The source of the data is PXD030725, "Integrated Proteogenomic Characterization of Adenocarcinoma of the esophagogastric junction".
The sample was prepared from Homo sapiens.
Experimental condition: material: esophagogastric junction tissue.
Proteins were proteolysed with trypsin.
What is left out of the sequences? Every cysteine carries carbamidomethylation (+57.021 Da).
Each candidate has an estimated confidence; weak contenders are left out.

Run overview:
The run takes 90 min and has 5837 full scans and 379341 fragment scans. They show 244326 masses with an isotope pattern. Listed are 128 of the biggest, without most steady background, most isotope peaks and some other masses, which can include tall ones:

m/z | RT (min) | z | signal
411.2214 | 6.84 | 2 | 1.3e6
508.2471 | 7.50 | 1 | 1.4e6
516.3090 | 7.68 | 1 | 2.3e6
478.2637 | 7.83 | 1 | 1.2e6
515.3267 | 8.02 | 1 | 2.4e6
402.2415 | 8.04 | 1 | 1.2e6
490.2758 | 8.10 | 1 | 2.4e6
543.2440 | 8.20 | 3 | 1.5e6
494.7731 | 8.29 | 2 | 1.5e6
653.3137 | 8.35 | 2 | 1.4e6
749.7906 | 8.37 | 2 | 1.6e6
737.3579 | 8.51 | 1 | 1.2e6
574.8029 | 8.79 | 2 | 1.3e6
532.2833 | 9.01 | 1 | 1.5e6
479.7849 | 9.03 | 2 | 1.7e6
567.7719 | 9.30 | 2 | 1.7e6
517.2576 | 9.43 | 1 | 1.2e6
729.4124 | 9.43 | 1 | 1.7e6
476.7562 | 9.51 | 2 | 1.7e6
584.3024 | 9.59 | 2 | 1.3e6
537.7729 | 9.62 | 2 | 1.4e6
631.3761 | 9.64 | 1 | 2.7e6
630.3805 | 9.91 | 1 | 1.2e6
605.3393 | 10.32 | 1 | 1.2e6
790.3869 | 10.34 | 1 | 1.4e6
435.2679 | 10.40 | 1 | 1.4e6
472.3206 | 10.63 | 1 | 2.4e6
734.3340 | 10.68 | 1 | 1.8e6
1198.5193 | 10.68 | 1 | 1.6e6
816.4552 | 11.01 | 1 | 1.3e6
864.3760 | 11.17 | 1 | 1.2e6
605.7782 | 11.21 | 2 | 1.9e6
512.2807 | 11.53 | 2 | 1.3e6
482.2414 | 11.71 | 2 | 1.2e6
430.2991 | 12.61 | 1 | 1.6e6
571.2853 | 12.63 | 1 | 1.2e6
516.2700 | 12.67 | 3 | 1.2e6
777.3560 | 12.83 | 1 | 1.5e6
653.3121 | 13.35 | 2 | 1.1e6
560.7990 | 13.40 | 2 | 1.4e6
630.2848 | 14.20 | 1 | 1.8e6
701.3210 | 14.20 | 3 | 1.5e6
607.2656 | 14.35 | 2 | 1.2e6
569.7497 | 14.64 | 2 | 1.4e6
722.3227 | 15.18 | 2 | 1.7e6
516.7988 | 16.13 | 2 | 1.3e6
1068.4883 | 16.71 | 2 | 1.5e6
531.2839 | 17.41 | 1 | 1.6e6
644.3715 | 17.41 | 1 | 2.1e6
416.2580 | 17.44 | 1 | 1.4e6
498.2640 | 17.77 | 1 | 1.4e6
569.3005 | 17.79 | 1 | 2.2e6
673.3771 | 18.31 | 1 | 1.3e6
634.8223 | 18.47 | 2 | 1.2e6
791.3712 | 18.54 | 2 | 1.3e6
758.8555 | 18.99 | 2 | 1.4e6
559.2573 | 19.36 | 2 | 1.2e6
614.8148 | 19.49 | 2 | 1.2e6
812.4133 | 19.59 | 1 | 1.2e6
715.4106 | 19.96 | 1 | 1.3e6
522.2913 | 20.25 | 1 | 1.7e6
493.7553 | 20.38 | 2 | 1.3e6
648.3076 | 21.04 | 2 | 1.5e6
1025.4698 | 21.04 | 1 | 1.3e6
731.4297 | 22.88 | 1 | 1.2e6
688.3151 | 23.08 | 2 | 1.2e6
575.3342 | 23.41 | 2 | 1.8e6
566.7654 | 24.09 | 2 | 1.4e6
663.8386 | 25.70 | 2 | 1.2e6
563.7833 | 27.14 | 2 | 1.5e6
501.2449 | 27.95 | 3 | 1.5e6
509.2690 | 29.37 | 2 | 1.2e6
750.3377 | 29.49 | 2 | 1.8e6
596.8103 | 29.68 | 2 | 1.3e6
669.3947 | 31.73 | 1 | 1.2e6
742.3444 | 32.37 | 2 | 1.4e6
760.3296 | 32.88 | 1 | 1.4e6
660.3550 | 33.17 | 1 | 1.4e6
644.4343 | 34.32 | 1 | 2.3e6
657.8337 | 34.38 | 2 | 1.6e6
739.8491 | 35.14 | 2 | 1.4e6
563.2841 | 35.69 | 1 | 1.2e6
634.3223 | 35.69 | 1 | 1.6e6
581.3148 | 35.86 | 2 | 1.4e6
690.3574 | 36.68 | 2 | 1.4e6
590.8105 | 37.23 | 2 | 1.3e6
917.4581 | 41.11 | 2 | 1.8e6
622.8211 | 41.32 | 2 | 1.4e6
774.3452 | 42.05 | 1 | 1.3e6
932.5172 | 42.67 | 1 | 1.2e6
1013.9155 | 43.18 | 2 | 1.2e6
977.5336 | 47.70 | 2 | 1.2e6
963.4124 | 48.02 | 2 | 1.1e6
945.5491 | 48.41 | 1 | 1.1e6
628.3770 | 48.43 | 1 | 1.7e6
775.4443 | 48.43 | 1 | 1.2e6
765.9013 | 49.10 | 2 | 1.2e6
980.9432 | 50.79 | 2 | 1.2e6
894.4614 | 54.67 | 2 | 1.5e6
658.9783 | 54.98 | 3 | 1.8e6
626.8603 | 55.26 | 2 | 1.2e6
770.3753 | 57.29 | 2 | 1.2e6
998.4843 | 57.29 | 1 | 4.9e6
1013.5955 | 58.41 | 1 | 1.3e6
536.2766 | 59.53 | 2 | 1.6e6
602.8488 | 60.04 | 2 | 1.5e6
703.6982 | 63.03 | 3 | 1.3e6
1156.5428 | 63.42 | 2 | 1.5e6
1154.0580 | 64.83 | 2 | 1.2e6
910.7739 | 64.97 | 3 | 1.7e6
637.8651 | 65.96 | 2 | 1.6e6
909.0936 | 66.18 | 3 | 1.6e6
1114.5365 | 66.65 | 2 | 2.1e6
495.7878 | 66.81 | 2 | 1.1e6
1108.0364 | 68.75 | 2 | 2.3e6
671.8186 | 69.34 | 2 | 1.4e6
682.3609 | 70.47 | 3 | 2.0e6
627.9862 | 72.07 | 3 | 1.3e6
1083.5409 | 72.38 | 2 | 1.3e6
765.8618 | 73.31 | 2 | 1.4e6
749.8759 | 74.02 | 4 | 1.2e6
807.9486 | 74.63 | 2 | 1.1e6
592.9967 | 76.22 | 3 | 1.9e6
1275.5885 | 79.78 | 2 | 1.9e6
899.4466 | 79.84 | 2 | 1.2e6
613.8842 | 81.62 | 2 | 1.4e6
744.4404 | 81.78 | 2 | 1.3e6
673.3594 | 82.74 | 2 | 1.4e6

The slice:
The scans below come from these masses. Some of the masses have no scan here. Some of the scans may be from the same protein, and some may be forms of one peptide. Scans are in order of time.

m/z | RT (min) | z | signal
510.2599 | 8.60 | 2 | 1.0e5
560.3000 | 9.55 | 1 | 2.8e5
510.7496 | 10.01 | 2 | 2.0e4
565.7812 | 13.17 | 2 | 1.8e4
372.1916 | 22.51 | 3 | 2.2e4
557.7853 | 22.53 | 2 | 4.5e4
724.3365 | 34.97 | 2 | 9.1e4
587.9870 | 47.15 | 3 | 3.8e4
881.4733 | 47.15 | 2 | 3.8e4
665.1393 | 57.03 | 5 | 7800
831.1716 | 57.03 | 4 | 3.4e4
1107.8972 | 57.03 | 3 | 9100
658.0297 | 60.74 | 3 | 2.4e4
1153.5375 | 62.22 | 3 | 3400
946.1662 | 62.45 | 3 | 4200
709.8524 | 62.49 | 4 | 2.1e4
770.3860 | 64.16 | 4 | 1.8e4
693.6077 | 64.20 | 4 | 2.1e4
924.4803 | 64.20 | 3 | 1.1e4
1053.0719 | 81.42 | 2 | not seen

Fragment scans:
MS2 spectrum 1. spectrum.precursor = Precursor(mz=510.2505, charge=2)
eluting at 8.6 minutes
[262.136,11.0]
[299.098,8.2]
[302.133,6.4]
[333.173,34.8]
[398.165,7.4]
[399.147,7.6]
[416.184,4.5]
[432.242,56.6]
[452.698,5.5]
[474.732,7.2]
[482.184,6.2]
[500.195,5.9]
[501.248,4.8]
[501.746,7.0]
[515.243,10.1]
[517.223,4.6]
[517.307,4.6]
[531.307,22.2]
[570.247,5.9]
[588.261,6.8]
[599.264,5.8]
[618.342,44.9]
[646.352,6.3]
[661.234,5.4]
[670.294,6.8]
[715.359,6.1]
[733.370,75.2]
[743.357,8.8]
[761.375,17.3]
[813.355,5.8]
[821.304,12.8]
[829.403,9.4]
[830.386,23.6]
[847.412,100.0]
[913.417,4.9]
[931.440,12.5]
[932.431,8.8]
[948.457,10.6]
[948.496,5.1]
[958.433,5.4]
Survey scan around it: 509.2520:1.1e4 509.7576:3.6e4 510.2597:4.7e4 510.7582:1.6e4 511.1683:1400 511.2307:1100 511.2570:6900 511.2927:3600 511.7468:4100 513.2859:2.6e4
Leading candidate: ATNDSVVADK - very high
Protein: Proteasome subunit beta type-10 (PSMB10, P40306)
Ions assigned: y2 (262.136), int(DSV) (302.133), y3 (333.173), y4 (432.242), y9++ (474.732), precursor-H2O++ (501.248), precursor-NH3++ (501.746), y5 (531.307), b6-H2O (570.247), b6 (588.261), y6 (618.342), b7-NH3 (670.294), y7-H2O (715.359), y7 (733.370), y8-H2O (829.403), y8-NH3 (830.386), y8 (847.412), y9-NH3 (931.440), y9 (948.457)

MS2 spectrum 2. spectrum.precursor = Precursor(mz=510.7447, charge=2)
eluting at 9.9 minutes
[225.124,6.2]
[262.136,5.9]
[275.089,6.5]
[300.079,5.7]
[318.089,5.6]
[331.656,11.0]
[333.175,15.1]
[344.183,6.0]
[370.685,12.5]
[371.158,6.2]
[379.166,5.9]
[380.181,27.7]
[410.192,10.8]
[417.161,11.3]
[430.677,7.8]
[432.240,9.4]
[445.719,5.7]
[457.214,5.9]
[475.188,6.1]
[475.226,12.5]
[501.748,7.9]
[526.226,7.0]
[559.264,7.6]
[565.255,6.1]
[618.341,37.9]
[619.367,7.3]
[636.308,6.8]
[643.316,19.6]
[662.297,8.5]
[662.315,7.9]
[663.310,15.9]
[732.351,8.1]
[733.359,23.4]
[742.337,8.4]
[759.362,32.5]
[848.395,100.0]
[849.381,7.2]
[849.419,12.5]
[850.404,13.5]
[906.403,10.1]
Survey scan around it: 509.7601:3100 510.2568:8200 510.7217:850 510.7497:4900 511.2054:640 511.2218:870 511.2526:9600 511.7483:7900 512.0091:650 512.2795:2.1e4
Against scan 1, the neutral mass is about 0.99 Da heavier. The peaks in common include scan 1's y2, y3, y4, y6 and y7. Shifted by that mass, divided by the ion's charge: scan 1's y8 to 848.395, y9++ to 475.226.
Leading candidate: ATN[Deamidated]DSVVADK - very high
Protein: Proteasome subunit beta type-10 (PSMB10, P40306)
Ions assigned: y2 (262.136), int(N[Deamidated]DS-H2O) (300.079), int(N[Deamidated]DS) (318.089), y3 (333.175), int(N[Deamidated]DSV) (417.161), y4 (432.240), y9++ (475.226), precursor-H2O++ (501.748), y6 (618.341), y7 (733.359), b8-NH3 (742.337), b8 (759.362), y8 (848.395)

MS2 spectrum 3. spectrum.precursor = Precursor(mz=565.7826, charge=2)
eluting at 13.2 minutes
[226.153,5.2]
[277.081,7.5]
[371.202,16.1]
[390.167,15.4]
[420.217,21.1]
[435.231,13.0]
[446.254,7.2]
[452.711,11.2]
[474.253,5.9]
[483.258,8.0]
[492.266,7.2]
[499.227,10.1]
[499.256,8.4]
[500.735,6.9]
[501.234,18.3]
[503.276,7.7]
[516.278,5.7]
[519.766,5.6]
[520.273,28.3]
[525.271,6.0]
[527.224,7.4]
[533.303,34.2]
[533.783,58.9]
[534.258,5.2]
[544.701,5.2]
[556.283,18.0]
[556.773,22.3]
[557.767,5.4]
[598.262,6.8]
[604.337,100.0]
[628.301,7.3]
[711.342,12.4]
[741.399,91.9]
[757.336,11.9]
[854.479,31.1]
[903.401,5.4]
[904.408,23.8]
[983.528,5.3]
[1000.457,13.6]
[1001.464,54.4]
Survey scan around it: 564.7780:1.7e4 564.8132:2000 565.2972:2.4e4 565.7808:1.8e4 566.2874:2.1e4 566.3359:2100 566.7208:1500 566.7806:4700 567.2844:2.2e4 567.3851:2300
Leading candidate: M[Oxidation]ELHALSTGR - very high
Protein: Proteasome subunit beta type-10 (PSMB10, P40306)
Ions assigned: b2 (277.081), y7++ (371.202), b3 (390.167), y4 (420.217), y9-H2O++ (483.258), y9++ (492.266), a4 (499.227), y5-NH3 (516.278), b4 (527.224), y5 (533.303), precursor-CH4SO++ (533.783), precursor-H2O++ (556.773), b5 (598.262), y6 (604.337), b6 (711.342), y7 (741.399), y8 (854.479), y9 (983.528)

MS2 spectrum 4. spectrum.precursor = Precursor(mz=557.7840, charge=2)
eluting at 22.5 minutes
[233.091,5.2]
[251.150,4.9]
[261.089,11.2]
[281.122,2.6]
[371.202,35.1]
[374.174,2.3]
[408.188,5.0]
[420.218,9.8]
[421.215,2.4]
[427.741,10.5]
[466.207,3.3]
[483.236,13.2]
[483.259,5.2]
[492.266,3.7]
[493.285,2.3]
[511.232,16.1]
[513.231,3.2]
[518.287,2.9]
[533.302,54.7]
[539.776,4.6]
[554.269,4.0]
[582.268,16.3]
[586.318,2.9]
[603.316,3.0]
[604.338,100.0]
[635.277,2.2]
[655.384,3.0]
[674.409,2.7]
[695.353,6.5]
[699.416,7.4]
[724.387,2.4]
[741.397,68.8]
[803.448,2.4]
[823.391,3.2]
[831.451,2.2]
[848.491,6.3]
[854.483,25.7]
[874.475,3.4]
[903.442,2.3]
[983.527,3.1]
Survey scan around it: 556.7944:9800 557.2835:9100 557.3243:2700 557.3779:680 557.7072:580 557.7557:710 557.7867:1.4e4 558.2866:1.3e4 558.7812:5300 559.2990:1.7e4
Against scan 3, the neutral mass is about 16.00 Da lighter. Shared peaks include scan 3's y4, y5, y6, y7, y7++, y8, y9 and y9++. Moved by the same mass: scan 3's b2 to 261.089, b3 to 374.174, b4 to 511.232, b5 to 582.268, b6 to 695.353.
Leading candidate: MELHALSTGR - very high
Protein: Proteasome subunit beta type-10 (PSMB10, P40306)
Ions assigned: int(LH) (251.150), b2 (261.089), y7++ (371.202), b3 (374.174), y4 (420.218), y8++ (427.741), a4 (483.236), y9-H2O++ (483.259), y9++ (492.266), b4 (511.232), y5 (533.302), a5 (554.269), b5 (582.268), y6 (604.338), b6 (695.353), y7 (741.397), y8 (854.483), y9 (983.527)

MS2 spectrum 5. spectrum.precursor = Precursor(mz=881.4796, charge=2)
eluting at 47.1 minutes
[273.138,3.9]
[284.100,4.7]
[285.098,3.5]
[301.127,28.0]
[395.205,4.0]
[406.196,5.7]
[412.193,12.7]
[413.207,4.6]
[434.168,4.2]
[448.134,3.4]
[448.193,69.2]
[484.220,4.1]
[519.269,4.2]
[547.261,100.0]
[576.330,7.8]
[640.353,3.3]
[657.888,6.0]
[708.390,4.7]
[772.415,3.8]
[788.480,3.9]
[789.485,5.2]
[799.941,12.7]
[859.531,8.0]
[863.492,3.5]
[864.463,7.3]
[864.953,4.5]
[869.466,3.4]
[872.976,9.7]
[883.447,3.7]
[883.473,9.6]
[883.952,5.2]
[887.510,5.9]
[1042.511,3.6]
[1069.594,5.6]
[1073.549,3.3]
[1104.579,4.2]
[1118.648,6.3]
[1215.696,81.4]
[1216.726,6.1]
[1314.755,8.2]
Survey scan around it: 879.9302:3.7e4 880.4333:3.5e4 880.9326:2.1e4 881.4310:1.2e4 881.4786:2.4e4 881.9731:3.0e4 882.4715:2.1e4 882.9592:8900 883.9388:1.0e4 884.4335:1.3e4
Leading candidate: YHFVPGTTAVLTQTVK - very high
Protein: Proteasome subunit beta type-10 (PSMB10, P40306)
Ions assigned: a2 (273.138), b2 (301.127), b3 (448.193), a4 (519.269), b4 (547.261), y5 (576.330), y13++ (657.888), y7 (788.480), y15++ (799.941), y8 (859.531), precursor-NH3++ (872.976), b10 (1073.549), y11 (1118.648), y12 (1215.696), y13 (1314.755)

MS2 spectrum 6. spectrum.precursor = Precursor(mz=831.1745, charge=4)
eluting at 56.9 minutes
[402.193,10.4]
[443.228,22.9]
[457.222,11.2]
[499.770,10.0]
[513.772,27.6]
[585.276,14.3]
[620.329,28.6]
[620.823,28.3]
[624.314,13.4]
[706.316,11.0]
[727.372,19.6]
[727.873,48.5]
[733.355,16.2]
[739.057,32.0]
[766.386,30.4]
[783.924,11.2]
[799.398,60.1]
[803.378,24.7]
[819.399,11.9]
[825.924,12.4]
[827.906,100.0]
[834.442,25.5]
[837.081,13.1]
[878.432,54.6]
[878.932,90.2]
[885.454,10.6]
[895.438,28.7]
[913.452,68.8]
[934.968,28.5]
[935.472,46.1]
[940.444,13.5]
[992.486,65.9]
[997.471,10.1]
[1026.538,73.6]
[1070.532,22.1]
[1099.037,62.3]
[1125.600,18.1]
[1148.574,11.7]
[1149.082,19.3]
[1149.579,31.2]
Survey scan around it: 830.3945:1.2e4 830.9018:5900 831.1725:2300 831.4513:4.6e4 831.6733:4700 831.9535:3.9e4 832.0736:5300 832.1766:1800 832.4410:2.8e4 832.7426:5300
Leading candidate: YQGHVGASLIVGGVDLTGPQLYGVHPHGSYSR - high
Protein: Proteasome subunit beta type-10 (PSMB10, P40306)
Ions assigned: y7++ (402.193), int(YGVH) (457.222), b10++ (513.772), b5 (585.276), b13++ (620.329), b15++ (727.372), b16++ (783.924), y14++ (799.398), y7 (803.378), y15-NH3++ (819.399), b17-NH3++ (825.924), y15++ (827.906), b17++ (834.442), y16++ (878.432), y16++ M+1 (878.932), a9 (885.454), b9-H2O (895.438), b9 (913.452), y17++ (934.968), y17++ M+1 (935.472), y8 (940.444), y18++ (992.486), b10 (1026.538), y20++ (1070.532), y21++ (1099.037), b11 (1125.600), y22++ (1148.574), y22++ M+1 (1149.082), y22++ M+2 (1149.579)

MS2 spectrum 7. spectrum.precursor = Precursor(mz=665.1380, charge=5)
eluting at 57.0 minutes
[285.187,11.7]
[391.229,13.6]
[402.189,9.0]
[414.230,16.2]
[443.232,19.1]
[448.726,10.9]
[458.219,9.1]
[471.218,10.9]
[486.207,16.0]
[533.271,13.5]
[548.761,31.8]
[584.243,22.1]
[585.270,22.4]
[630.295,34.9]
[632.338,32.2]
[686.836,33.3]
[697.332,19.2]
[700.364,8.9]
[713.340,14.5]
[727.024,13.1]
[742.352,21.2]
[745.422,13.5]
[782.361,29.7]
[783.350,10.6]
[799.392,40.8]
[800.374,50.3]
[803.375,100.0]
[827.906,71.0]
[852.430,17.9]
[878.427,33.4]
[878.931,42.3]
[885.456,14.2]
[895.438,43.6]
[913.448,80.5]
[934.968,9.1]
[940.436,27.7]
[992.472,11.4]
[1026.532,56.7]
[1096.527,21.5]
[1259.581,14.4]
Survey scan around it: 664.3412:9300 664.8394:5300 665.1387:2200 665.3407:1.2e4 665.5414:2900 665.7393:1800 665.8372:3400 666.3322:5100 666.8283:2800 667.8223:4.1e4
The same neutral mass as scan 6, in a different charge state and at about the same time. The peaks in common include scan 6's y7, y7++, y8, y14++, y15++, y16++, y17++ and y18++.
Leading candidate: YQGHVGASLIVGGVDLTGPQLYGVHPHGSYSR - very high
Protein: Proteasome subunit beta type-10 (PSMB10, P40306)
Ions assigned: y7++ (402.189), y12+++ (458.219), b4 (486.207), y14+++ (533.271), y10++ (548.761), b5 (585.270), y11++ (630.295), y12++ (686.836), b7 (713.340), y13-NH3++ (742.352), b8-H2O (782.361), b8-NH3 (783.350), y14++ (799.392), b8 (800.374), y7 (803.375), y15++ (827.906), y16++ (878.427), y16++ M+1 (878.931), a9 (885.456), b9-H2O (895.438), b9 (913.448), y17++ (934.968), y8 (940.436), y18++ (992.472), b10 (1026.532), y10 (1096.527), y11 (1259.581)

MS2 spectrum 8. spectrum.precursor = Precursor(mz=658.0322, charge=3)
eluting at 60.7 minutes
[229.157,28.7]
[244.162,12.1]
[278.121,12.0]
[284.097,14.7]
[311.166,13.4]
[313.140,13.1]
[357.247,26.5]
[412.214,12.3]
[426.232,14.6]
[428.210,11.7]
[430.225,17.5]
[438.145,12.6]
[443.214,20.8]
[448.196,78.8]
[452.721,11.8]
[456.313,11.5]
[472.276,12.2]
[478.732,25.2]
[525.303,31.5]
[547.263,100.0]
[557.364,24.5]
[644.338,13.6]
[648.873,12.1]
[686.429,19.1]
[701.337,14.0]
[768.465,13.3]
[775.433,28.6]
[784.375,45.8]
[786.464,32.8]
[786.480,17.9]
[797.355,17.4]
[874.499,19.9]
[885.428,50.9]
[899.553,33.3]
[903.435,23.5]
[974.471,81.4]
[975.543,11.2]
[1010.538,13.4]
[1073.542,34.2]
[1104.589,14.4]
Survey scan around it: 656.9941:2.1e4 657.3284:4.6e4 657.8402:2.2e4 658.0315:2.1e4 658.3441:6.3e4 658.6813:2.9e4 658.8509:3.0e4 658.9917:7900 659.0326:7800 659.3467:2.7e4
Compared with scan 5, the neutral mass is about 210.13 Da heavier. The peaks in common include scan 5's b3, b4 and b10.
Leading candidate: YHFVPGTTAVLTQTVKPL - very high
Protein: Proteasome subunit beta type-10 (PSMB10, P40306)
Ions assigned: y2 (229.157), y3 (357.247), int(PGTTA) (428.210), int(TQTV) (430.225), b8-H2O++ (443.214), b3 (448.196), y4 (456.313), b9-H2O++ (478.732), b4 (547.263), y5 (557.364), b12++ (644.338), b6 (701.337), y7-H2O (768.465), b7-H2O (784.375), y7 (786.480), b8-H2O (885.428), y8 (899.553), b8 (903.435), b9 (974.471), b10 (1073.542)

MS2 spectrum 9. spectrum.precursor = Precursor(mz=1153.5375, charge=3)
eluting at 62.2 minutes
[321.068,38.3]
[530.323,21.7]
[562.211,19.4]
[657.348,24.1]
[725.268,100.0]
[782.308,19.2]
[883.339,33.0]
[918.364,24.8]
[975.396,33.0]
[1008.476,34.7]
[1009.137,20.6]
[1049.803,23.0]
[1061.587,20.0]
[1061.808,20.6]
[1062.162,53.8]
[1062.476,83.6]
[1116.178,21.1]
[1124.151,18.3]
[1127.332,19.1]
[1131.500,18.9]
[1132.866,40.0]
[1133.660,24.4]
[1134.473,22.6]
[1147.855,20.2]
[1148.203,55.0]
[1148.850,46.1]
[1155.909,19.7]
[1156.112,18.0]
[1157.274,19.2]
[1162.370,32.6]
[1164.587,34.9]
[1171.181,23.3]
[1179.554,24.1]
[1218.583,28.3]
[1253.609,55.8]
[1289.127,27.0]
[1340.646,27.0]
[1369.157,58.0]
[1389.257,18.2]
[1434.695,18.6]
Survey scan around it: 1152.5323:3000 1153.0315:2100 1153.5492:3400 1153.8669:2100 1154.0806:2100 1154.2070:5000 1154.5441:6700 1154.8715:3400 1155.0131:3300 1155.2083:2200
Leading candidate: IYCCGAGVAADAEMTTRMVASKMELHALSTGR via the M+1 peak - low
Protein: Proteasome subunit beta type-10 (PSMB10, P40306), if the peptide is right
Ions assigned: b6 (725.268), b7 (782.308), y23++ (1253.609), y24++ (1289.127)

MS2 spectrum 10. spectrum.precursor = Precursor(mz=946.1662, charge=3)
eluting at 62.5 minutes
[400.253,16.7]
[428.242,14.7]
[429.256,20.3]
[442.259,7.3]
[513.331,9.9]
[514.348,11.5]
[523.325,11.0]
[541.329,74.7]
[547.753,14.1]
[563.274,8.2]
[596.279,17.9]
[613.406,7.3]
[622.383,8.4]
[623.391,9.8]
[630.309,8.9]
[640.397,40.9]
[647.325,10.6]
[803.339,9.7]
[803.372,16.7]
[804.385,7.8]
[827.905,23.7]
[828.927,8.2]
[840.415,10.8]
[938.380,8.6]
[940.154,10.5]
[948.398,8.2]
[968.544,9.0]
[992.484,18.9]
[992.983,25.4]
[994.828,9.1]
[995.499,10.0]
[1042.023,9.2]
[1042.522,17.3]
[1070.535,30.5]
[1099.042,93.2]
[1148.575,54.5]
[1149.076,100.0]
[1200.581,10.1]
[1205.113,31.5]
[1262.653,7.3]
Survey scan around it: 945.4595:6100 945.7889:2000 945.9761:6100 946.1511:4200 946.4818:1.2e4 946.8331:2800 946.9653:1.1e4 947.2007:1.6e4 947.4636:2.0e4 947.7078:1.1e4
Compared with scan 7, this peptide measures about 485.18 Da lighter. The peaks in common include scan 7's y7, y11++, y15++ and y18++.
Leading candidate: VGASLIVGGVDLTGPQLYGVHPHGSYSR - high
Protein: Proteasome subunit beta type-10 (PSMB10, P40306)
Ions assigned: a5 (400.253), b5 (428.242), b6-H2O (523.325), b6 (541.329), b7-H2O (622.383), y11++ (630.309), b7 (640.397), y7 (803.372), y15++ (827.905), precursor-H2O+++ (940.154), b11 (968.544), y18++ (992.484), y18++ M+1 (992.983), y19++ (1042.023), y19++ M+1 (1042.522), y20++ (1070.535), y21++ (1099.042), y22++ (1148.575), y22++ M+1 (1149.076), y23++ (1205.113)

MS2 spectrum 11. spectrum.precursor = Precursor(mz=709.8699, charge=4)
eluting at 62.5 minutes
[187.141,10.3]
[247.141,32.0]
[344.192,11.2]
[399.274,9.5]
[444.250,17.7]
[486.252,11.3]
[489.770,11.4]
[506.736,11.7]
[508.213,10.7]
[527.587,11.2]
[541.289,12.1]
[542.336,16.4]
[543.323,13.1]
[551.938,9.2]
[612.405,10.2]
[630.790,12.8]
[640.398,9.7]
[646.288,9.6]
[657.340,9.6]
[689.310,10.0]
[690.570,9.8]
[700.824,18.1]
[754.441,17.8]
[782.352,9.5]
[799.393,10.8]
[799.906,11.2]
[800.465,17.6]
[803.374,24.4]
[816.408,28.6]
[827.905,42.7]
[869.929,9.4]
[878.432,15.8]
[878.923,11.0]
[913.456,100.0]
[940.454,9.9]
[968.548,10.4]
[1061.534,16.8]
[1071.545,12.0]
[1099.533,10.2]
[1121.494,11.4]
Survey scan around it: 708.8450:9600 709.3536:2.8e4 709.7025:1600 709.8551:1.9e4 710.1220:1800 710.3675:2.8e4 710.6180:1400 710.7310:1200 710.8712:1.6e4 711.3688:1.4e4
Same neutral mass as scan 10, in a different charge state and at about the same time. The peaks in common include that scan's b7, b11, y7 and y15++.
Leading candidate: VGASLIVGGVDLTGPQLYGVHPHGSYSR - high
Protein: Proteasome subunit beta type-10 (PSMB10, P40306)
Ions assigned: a7 (612.405), b7 (640.398), y6-NH3 (689.310), b9 (754.441), y14++ (799.393), y7 (803.374), y15++ (827.905), y16-NH3++ (869.929), y16++ (878.432), b11 (968.548), y20-H2O++ (1061.534)

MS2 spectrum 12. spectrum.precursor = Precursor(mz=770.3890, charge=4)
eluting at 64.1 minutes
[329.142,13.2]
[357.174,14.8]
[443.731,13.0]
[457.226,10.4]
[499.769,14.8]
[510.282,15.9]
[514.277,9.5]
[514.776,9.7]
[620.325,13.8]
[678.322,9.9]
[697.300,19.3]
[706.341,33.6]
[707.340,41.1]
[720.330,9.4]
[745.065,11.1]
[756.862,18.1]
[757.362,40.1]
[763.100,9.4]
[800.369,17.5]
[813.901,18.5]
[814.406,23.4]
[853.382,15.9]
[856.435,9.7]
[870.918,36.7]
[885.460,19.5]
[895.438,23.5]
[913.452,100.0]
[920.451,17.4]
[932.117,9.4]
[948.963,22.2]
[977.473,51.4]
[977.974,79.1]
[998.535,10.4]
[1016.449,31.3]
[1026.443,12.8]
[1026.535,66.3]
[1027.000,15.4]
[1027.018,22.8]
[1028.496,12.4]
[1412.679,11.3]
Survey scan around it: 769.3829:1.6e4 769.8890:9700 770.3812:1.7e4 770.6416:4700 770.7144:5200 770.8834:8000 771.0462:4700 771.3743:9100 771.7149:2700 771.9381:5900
Compared with scan 7, this peptide measures about 243.13 Da lighter. The peaks in common include that scan's b8, b9 and b10. Shifted by that mass, divided by the ion's charge: that scan's y8 to 697.300 (y6 here), y10 to 853.382 (y8 here), y11 to 1016.449 (y9 here), y15++ to 706.341 (y13++ here), y16++ to 756.862 (y14++ here).
Leading candidate: YQGHVGASLIVGGVDLTGPQLYGVHPHGSY - high
Protein: Proteasome subunit beta type-10 (PSMB10, P40306)
Ions assigned: int(GGVD) (329.142), b7++ (357.174), b9++ (457.226), b13++ (620.325), y6 (697.300), y13++ (706.341), y14++ (756.862), b8 (800.369), y8 (853.382), y16++ (870.918), a9 (885.460), b9-H2O (895.438), b9 (913.452), y17++ (920.451), y18++ (948.963), y19++ (977.473), y19++ M+1 (977.974), a10 (998.535), y9 (1016.449), b10 (1026.535), y20++ (1027.018)

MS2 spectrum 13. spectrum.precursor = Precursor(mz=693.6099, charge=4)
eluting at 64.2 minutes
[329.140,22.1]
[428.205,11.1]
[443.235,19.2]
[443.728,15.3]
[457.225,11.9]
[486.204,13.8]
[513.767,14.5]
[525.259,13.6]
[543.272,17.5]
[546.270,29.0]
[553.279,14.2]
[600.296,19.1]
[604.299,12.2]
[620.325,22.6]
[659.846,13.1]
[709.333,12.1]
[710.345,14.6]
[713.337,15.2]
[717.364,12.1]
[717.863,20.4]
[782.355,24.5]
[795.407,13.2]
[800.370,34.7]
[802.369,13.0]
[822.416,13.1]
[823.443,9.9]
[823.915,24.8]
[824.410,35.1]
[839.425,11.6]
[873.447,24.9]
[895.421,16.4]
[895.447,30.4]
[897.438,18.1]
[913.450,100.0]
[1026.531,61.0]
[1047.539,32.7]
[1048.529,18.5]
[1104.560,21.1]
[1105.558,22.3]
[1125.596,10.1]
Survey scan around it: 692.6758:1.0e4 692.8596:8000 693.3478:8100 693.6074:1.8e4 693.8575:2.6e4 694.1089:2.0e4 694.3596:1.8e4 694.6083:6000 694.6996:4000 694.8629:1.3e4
Relative to scan 12, this peptide measures about 307.12 Da lighter. Shared peaks include scan 12's b8, b9, b9++, b10 and b13++. Moved by the same mass, divided by the ion's charge: scan 12's y8 to 546.270 (y5 here), y9 to 709.333 (y6 here), y16++ to 717.364 (y13++ here), y18++ to 795.407 (y15++ here), y19++ to 823.915 (y16++ here).
Leading candidate: YQGHVGASLIVGGVDLTGPQLYGVHPH - very high
Protein: Proteasome subunit beta type-10 (PSMB10, P40306)
Ions assigned: b9++ (457.225), b4 (486.204), b10++ (513.767), y5 (546.270), b13++ (620.325), y12++ (659.846), y6 (709.333), b7 (713.337), y13++ (717.364), y13++ M+1 (717.863), b8-H2O (782.355), y15++ (795.407), b8 (800.370), y7 (822.416), y16++ (823.915), y16++ M+1 (824.410), y17++ (873.447), b9-H2O (895.447), b9 (913.450), b10 (1026.531), y9 (1047.539), y10 (1104.560), y10 M+1 (1105.558), b11 (1125.596)

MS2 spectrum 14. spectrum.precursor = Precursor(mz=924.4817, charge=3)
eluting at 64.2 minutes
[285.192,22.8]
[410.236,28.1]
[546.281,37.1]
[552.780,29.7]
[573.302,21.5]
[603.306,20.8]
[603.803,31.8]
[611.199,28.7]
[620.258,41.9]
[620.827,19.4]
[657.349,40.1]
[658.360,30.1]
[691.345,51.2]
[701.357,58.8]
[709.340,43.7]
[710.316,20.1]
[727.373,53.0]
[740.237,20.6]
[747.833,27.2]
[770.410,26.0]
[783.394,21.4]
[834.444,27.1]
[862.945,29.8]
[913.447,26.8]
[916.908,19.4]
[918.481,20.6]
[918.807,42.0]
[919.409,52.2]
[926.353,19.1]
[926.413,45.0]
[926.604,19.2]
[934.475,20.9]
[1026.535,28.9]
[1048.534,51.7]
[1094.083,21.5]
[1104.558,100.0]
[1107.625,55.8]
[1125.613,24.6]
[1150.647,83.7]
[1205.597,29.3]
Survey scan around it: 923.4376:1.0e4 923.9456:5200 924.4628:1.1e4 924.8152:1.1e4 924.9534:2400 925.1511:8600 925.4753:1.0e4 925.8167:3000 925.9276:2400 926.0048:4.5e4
The same neutral mass as scan 13, at another charge and at about the same time. Shared peaks include scan 13's b9, b10, b11, y5, y6 and y10.
Leading candidate: YQGHVGASLIVGGVDLTGPQLYGVHPH - high
Protein: Proteasome subunit beta type-10 (PSMB10, P40306)
Ions assigned: y5 (546.281), y10++ (552.780), y11++ (603.306), y6 (709.340), b15++ (727.373), b17++ (834.444), b18++ (862.945), b9 (913.447), precursor-H2O+++ (918.481), precursor-NH3+++ (918.807), b10 (1026.535), y22++ (1094.083), y10 (1104.558), b11 (1125.613), y11 (1205.597)

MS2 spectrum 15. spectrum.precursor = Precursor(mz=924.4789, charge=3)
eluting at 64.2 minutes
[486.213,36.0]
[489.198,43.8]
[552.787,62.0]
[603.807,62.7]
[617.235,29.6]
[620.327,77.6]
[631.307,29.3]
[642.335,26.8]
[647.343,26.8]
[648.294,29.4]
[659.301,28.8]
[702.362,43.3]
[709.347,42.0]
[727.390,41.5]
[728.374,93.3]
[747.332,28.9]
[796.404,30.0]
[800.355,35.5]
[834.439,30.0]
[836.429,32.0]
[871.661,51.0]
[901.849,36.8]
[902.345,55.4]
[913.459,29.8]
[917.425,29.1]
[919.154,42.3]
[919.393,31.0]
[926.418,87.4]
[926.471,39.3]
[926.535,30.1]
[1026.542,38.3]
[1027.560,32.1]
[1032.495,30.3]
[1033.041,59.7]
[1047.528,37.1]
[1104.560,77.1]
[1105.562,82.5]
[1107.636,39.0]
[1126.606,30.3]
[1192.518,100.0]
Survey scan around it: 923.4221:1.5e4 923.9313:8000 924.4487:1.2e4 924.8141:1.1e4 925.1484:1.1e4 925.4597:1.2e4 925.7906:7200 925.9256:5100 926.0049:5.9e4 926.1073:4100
The same neutral mass as scan 13, at another charge and at about the same time. The peaks in common include that scan's b4, b8, b9, b10, b13++, y6, y9 and y10.
Leading candidate: YQGHVGASLIVGGVDLTGPQLYGVHPH - high
Protein: Proteasome subunit beta type-10 (PSMB10, P40306)
Ions assigned: b4 (486.213), y10++ (552.787), b13++ (620.327), y6 (709.347), b8 (800.355), b17++ (834.439), b9 (913.459), b10 (1026.542), y9 (1047.528), y10 (1104.560), y10 M+1 (1105.562)

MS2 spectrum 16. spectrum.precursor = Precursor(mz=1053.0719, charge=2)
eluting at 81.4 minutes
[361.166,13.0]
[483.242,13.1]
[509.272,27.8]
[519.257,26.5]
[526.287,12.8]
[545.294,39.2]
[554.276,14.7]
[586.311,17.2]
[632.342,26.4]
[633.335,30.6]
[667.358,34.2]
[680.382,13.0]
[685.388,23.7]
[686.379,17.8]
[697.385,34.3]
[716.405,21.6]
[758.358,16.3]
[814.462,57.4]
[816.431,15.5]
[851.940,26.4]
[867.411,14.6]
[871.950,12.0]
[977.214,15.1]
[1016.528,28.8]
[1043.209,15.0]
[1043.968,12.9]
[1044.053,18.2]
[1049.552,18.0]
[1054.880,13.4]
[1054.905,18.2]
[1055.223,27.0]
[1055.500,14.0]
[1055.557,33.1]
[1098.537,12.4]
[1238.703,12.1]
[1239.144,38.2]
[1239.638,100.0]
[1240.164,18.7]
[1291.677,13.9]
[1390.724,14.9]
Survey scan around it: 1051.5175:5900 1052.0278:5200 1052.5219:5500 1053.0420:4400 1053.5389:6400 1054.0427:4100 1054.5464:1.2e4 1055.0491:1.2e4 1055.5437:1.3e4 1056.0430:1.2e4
Leading candidate: TGTTIAGLVFQDGVILGADTR - high
Protein: Proteasome subunit beta type-10 (PSMB10, P40306)
Ions assigned: b4 (361.166), y5 (519.257), b6 (545.294), y6 (632.342), b8-H2O (697.385), b9 (814.462), y16++ (816.431), y10 (1016.528), precursor-H2O++ (1044.053), y12 (1291.677), y13 (1390.724)

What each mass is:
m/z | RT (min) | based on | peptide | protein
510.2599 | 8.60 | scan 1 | ATNDSVVADK | PSMB10
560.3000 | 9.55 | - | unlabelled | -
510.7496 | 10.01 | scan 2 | ATN[Deamidated]DSVVADK | PSMB10
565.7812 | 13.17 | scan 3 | M[Oxidation]ELHALSTGR | PSMB10
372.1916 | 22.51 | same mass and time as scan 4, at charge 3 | MELHALSTGR | PSMB10
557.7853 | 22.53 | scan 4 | MELHALSTGR | PSMB10
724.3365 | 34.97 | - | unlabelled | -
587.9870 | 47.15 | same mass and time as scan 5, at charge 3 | YHFVPGTTAVLTQTVK | PSMB10
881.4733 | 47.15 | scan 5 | YHFVPGTTAVLTQTVK | PSMB10
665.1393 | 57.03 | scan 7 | YQGHVGASLIVGGVDLTGPQLYGVHPHGSYSR | PSMB10
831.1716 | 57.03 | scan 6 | YQGHVGASLIVGGVDLTGPQLYGVHPHGSYSR | PSMB10
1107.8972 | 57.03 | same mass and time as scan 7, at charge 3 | YQGHVGASLIVGGVDLTGPQLYGVHPHGSYSR | PSMB10
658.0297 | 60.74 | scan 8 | YHFVPGTTAVLTQTVKPL | PSMB10
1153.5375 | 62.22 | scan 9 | IYCCGAGVAADAEMTTRMVASKMELHALSTGR via the M+1 peak (uncertain) | PSMB10, if the peptide is right
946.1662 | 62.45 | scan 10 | VGASLIVGGVDLTGPQLYGVHPHGSYSR | PSMB10
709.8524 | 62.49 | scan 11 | VGASLIVGGVDLTGPQLYGVHPHGSYSR | PSMB10
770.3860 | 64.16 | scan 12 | YQGHVGASLIVGGVDLTGPQLYGVHPHGSY | PSMB10
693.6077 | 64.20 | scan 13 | YQGHVGASLIVGGVDLTGPQLYGVHPH | PSMB10
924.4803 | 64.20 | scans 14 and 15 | YQGHVGASLIVGGVDLTGPQLYGVHPH | PSMB10
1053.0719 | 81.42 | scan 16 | TGTTIAGLVFQDGVILGADTR | PSMB10

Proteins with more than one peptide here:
- Scans 1, 2, 3, 4, 5, 6, 7, 8, 10, 11, 12, 13, 14, 15 and 16: 9 peptides of Proteasome subunit beta type-10 (PSMB10, P40306). These scans cover residues 38-68, 102-111, 129-160 and 241-258 of its 273 residues. Scan 9 may belong here too.